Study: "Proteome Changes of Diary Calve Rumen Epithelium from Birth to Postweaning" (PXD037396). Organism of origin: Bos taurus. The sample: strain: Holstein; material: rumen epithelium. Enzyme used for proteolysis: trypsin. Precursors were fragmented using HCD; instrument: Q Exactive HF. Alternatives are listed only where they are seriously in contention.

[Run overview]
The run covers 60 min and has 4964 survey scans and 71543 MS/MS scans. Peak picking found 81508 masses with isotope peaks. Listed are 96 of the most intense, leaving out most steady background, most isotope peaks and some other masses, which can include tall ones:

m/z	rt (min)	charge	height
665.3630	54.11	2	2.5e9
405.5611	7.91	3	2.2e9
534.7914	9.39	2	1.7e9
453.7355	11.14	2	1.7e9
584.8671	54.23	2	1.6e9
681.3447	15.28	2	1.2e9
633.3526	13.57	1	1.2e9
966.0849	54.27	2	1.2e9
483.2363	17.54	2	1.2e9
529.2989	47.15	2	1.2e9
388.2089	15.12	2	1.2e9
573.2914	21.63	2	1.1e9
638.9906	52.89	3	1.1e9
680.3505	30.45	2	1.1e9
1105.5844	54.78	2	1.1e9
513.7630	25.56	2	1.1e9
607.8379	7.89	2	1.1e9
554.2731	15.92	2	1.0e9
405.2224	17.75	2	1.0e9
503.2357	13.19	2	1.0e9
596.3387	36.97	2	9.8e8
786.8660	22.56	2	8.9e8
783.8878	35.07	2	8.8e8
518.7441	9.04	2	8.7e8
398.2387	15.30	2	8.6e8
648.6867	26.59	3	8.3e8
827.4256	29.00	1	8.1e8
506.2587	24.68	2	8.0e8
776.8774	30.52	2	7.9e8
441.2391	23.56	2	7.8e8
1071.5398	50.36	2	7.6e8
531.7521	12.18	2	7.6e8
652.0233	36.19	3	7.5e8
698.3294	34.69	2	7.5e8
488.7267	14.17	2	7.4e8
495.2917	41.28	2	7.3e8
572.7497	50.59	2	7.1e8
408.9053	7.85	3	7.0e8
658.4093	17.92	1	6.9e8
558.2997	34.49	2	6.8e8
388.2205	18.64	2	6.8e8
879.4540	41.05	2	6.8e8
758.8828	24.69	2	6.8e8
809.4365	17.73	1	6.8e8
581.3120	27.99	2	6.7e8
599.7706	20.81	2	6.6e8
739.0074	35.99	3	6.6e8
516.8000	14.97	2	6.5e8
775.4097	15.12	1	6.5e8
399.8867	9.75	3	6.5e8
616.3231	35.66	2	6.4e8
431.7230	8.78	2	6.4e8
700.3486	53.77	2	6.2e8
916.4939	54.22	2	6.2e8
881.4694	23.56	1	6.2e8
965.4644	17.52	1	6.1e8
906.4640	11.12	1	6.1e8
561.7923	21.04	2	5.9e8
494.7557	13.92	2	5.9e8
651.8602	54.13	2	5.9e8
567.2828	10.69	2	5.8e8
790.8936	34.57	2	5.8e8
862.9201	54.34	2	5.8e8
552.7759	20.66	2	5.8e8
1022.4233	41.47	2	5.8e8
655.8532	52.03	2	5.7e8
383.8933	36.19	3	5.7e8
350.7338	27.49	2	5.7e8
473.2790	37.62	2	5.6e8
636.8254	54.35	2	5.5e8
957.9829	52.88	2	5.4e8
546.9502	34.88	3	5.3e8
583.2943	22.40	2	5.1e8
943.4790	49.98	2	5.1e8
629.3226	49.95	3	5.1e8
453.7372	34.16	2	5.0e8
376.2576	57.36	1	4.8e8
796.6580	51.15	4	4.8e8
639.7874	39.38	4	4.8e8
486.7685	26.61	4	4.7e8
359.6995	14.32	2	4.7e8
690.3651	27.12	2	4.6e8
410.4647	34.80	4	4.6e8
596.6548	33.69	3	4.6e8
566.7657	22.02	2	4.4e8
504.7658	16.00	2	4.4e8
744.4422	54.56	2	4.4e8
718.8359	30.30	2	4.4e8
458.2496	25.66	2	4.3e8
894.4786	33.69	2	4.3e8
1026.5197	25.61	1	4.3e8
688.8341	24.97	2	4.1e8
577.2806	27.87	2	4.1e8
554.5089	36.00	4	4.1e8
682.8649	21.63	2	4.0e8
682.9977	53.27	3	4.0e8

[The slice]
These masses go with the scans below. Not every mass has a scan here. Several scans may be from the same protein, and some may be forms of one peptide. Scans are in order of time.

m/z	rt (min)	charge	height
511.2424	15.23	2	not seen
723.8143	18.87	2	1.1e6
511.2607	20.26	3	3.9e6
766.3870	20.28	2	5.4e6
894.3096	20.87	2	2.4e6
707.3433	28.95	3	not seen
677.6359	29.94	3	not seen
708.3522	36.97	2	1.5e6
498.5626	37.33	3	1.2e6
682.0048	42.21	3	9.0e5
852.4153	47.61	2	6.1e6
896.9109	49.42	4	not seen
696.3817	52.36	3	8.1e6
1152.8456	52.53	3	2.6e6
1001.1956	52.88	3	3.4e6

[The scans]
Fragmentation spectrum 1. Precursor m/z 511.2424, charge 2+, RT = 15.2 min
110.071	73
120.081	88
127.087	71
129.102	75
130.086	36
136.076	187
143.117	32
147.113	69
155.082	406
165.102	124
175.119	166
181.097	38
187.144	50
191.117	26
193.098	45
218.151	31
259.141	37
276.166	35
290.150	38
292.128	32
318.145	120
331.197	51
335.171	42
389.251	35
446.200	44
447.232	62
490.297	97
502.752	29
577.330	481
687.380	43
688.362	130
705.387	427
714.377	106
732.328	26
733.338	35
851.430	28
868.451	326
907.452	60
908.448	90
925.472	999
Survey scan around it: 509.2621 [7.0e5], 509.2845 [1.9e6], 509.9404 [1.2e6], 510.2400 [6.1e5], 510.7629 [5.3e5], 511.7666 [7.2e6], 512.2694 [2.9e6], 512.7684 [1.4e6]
Top hit: FC[Carbamidomethyl]PAENVGK, 90%
Peak labels: 120.081 -> immonium F; 129.102 -> y1-H2O; 130.086 -> y1-NH3; 147.113 -> y1; 714.377 -> y7

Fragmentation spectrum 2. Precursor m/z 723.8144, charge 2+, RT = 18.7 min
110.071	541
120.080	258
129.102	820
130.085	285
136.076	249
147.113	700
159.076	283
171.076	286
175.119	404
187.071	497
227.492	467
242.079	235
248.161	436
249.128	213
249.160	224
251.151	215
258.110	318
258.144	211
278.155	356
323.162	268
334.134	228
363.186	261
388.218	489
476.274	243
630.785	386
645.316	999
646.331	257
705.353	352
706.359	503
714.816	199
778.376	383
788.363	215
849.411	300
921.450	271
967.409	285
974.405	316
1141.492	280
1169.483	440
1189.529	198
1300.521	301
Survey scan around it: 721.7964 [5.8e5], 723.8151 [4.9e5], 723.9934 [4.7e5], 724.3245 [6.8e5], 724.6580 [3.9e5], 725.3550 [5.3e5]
Top hit: GEASKEDIDMAMK + a sodium ion in place of a proton (+21.982 Da) (site open), 90%
Peak labels: 129.102 -> y1-H2O; 130.085 -> y1-NH3; 147.113 -> y1; 159.076 -> a2; 187.071 -> b2; 258.110 -> b3; 278.155 -> y2; 630.785 -> y11++; 714.816 -> precursor-H2O++; 967.409 -> b9; 974.405 -> y8; 1141.492 -> a11; 1169.483 -> b11; 1189.529 -> y10; 1300.521 -> b12

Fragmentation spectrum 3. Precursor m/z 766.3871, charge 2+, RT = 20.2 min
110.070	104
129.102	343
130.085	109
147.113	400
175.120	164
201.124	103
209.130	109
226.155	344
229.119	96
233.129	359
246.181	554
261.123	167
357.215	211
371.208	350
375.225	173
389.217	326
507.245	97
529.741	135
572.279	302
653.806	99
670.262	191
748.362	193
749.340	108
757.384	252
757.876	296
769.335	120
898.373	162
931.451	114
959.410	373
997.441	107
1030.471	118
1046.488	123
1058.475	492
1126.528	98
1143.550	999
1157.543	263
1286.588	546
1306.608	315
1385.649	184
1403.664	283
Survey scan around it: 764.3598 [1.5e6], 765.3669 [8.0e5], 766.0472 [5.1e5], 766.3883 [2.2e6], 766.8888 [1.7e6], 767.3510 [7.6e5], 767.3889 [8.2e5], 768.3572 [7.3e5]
Top hit: KPYPDDENVVEVK, 99%
Peak labels: 129.102 -> y1-H2O; 130.085 -> y1-NH3; 147.113 -> y1; 201.124 -> internal-VE-CO; 209.130 -> b2-NH3; 226.155 -> b2; 229.119 -> internal-VE; 233.129 -> internal-PY-CO; 246.181 -> y2; 261.123 -> internal-PY; 357.215 -> y3-H2O; 371.208 -> b3-H2O; 375.225 -> y3; 389.217 -> b3; 529.741 -> b9++; 572.279 -> y10++; 653.806 -> y11++; 670.262 -> internal-PDDENV; 757.384 -> precursor-H2O++; 757.876 -> precursor-NH3++; 959.410 -> b8; 1046.488 -> y9; 1058.475 -> b9; 1126.528 -> y10-NH3; 1143.550 -> y10; 1157.543 -> b10; 1286.588 -> b11; 1306.608 -> y11; 1385.649 -> b12; 1403.664 -> y12

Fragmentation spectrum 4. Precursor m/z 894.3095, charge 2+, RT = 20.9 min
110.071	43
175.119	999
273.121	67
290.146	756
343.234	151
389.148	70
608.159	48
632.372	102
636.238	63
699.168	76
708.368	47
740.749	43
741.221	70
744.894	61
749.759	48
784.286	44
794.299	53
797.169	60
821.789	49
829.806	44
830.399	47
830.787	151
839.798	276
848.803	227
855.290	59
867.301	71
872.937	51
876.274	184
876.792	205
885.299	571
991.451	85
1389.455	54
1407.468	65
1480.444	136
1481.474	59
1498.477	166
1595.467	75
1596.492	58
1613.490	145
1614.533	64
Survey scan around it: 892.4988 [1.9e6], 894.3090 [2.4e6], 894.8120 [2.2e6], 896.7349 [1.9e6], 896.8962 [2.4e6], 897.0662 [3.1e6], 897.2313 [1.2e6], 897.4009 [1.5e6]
Top hit: EC[Carbamidomethyl]C[Carbamidomethyl]HGDLLEC[Carbamidomethyl]ADDR, carrying a calcium ion in place of two protons (+37.947 Da) at an undetermined site, 40%
Peak labels: 110.071 -> immonium H; 175.119 -> y1; 273.121 -> y2-NH3; 290.146 -> y2; 636.238 -> y5; 749.759 -> y12++; 797.169 -> b6; 885.299 -> precursor-H2O++; 991.451 -> y8; 1480.444 -> b12-H2O; 1498.477 -> b12; 1595.467 -> b13-H2O; 1613.490 -> b13

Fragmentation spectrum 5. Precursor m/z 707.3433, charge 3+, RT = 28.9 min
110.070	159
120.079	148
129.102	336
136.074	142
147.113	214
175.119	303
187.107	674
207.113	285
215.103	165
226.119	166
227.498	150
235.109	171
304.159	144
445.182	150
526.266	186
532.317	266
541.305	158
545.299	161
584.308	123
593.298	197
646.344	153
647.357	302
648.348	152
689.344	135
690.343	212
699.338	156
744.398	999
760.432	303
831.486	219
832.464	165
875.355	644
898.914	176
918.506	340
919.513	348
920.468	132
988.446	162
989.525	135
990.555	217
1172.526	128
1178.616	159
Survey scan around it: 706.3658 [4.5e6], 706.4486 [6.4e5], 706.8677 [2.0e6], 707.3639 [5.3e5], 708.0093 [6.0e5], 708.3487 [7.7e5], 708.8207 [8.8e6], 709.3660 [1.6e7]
Top hit: DVSC[Carbamidomethyl]GNPPQVENAIIHNQK, 90%
Peak labels: 110.070 -> immonium H; 129.102 -> y1-H2O; 147.113 -> y1; 187.107 -> a2; 215.103 -> b2; 526.266 -> y4; 647.357 -> y11++; 744.398 -> y13++

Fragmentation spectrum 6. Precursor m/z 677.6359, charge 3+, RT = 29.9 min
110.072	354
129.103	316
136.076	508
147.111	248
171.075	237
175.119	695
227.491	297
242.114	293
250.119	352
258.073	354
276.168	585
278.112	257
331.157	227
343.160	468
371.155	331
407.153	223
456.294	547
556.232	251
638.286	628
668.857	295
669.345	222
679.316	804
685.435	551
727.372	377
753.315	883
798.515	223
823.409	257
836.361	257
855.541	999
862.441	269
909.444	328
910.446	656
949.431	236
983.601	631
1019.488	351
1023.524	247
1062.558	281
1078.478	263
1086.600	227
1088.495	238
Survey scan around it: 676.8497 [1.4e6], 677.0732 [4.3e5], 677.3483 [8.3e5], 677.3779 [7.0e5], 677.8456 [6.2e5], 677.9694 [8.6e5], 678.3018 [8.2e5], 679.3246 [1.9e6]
Top hit: LNDRLDYEC[Carbamidomethyl]VDGYENR, 90%
Peak labels: 136.076 -> immonium Y; 175.119 -> y1; 343.160 -> b3; 407.153 -> internal-YEN; 638.286 -> y5; 727.372 -> b6; 753.315 -> y6; 836.361 -> y13-NH3++

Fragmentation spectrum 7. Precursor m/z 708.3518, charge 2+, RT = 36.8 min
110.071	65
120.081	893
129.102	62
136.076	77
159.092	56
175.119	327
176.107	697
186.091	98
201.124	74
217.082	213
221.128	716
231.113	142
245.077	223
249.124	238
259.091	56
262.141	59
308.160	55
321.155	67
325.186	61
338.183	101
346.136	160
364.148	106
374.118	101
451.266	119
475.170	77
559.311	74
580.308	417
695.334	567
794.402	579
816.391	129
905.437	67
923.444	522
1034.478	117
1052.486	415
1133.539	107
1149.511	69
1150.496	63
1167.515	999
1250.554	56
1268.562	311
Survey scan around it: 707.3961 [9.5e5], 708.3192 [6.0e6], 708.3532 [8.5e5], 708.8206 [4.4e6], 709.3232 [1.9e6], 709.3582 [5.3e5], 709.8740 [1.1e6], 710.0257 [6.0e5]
Top hit: no peptide assigned

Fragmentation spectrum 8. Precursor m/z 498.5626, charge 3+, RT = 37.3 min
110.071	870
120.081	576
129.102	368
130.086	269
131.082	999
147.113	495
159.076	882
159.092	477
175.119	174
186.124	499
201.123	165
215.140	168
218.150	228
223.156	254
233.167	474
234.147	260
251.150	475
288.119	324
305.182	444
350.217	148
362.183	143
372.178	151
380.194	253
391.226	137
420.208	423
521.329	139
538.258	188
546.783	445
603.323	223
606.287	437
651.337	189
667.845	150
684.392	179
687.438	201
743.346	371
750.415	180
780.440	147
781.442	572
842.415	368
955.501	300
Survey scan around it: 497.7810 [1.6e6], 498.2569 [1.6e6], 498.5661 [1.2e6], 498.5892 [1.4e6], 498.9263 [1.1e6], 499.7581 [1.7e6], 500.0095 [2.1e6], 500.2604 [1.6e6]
Top hit: FILDGWHEM[Oxidation]DSK, 60%
Peak labels: 110.071 -> immonium H; 120.081 -> immonium F; 129.102 -> y1-H2O; 130.086 -> y1-NH3; 147.113 -> y1; 159.092 -> immonium W; 233.167 -> a2; 234.147 -> y2

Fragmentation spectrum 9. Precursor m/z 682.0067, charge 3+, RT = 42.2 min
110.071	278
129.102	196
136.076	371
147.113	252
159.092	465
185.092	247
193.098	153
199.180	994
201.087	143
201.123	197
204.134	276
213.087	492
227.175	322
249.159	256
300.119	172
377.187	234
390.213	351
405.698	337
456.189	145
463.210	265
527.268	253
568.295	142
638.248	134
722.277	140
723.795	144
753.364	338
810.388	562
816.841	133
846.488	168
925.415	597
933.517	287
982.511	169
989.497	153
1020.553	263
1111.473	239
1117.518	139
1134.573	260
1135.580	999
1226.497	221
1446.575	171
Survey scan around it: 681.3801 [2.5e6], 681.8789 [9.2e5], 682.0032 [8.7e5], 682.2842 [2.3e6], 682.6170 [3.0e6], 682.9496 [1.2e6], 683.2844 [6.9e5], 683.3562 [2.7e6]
Top hit: YLLGTC[Carbamidomethyl]PAWGTGAAVHVDR, 60%
Peak labels: 110.071 -> immonium H; 136.076 -> immonium Y; 159.092 -> immonium W; 249.159 -> a2; 982.511 -> y10

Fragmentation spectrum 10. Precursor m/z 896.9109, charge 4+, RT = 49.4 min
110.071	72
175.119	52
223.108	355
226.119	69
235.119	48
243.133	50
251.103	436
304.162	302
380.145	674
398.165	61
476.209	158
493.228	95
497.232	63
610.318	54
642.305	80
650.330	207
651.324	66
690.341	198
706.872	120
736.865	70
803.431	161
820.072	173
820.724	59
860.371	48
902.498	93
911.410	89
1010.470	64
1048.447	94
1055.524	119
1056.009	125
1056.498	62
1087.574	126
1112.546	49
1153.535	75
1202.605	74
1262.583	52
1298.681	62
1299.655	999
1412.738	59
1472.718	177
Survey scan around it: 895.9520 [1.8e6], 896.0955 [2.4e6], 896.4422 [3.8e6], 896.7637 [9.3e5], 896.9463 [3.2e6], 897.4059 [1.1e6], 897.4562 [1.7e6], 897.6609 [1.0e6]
Top hit: KFC[Carbamidomethyl]ASGPYVGEDC[Carbamidomethyl]PQWMVPITISTSEDSSHAK, 60%
Peak labels: 110.071 -> immonium H; 497.232 -> b9-NH3++; 736.865 -> y14++; 860.371 -> y8; 911.410 -> b8; 1010.470 -> b9; 1048.447 -> y10; 1262.583 -> y12; 1472.718 -> y14

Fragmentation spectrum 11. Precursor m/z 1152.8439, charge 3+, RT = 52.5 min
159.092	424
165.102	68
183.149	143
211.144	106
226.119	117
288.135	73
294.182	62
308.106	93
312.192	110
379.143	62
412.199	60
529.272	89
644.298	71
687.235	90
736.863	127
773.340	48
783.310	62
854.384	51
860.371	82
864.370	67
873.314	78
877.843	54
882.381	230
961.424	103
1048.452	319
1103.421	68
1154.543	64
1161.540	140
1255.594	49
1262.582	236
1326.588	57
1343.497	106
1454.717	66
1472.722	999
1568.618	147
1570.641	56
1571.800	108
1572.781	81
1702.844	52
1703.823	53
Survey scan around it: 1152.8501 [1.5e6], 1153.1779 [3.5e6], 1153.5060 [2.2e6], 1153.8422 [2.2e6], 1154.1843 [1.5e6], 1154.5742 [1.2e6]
Top hit: FC[Carbamidomethyl]ASGPYVGEDC[Carbamidomethyl]PQWMVPITISTSEDSSHAK, 99%
Peak labels: 159.092 -> immonium W; 183.149 -> internal-PI-CO; 211.144 -> internal-PI; 226.119 -> internal-PQ; 294.182 -> internal-PIT-H2O; 308.106 -> b2; 312.192 -> internal-PIT; 379.143 -> b3; 412.199 -> internal-PQW; 529.272 -> y5; 644.298 -> y6; 736.863 -> y14++; 773.340 -> y7; 783.310 -> b7; 854.384 -> a8; 860.371 -> y8; 864.370 -> b8-H2O; 882.381 -> b8; 961.424 -> y9; 1048.452 -> y10; 1161.540 -> y11; 1262.582 -> y12; 1343.497 -> b12; 1454.717 -> y14-H2O; 1472.722 -> y14; 1568.618 -> b14; 1571.800 -> y15; 1702.844 -> y16

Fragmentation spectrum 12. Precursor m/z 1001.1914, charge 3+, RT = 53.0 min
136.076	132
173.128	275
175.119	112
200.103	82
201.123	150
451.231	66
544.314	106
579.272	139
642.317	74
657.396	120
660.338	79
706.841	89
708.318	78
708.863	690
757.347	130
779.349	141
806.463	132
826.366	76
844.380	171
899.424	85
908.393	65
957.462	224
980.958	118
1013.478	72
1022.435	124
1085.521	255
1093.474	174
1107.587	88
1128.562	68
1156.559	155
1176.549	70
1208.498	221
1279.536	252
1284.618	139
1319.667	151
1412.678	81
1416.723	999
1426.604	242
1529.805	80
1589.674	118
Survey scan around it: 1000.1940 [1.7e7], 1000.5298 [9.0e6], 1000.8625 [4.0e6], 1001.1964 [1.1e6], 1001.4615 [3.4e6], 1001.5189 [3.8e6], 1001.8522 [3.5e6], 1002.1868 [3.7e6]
Top hit: unassigned
Part of the spectrum fits: RQDLEDSLQAQQYFADANEAESWMR, 3+, precursor 1001.11. Ions: 175.119 -> y1; 579.272 -> y4; 642.317 -> b5; 708.318 -> y5; 757.347 -> b6; 779.349 -> y6; 844.380 -> b7; 908.393 -> y7; 957.462 -> b8; 1022.435 -> y8; 1085.521 -> b9; 1093.474 -> y9; 1156.559 -> b10; 1208.498 -> y10; 1279.536 -> y11; 1284.618 -> b11; 1412.678 -> b12; 1426.604 -> y12; 1589.674 -> y13

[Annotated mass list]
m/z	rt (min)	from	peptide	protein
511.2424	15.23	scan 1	FC[Carbamidomethyl]PAENVGK	PMPCA
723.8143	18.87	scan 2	GEASKEDIDMAMK with a sodium ion in place of a proton (+21.982 Da) (unlocalised)	HADH
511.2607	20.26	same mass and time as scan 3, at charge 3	KPYPDDENVVEVK	NPEPPS
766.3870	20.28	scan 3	KPYPDDENVVEVK	NPEPPS
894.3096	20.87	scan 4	EC[Carbamidomethyl]C[Carbamidomethyl]HGDLLEC[Carbamidomethyl]ADDR with a calcium ion in place of two protons (+37.947 Da) (unlocalised) (only a guess)	ALB, if the peptide is right
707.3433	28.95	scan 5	DVSC[Carbamidomethyl]GNPPQVENAIIHNQK	CFH
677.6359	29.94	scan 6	LNDRLDYEC[Carbamidomethyl]VDGYENR	CFH
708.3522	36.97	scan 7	no label	-
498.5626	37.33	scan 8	FILDGWHEM[Oxidation]DSK (uncertain)	HADH, if the peptide is right
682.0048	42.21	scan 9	YLLGTC[Carbamidomethyl]PAWGTGAAVHVDR (uncertain)	PMPCA, if the peptide is right
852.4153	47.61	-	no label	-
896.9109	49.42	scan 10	KFC[Carbamidomethyl]ASGPYVGEDC[Carbamidomethyl]PQWMVPITISTSEDSSHAK (uncertain)	NPEPPS, if the peptide is right
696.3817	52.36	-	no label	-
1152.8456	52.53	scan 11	FC[Carbamidomethyl]ASGPYVGEDC[Carbamidomethyl]PQWMVPITISTSEDSSHAK	NPEPPS
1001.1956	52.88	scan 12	no label	-

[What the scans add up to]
- Scans 3 and 11: 2 peptides of Aminopeptidase (NPEPPS, E1BP91). These scans cover residues 224-236 and 528-558 of its 921 residues. Scan 10 may belong here too.
- Scans 5 and 6: 2 peptides of Complement factor H (CFH, Q28085). These scans cover residues 526-541 and 1053-1071 of its 1236 residues.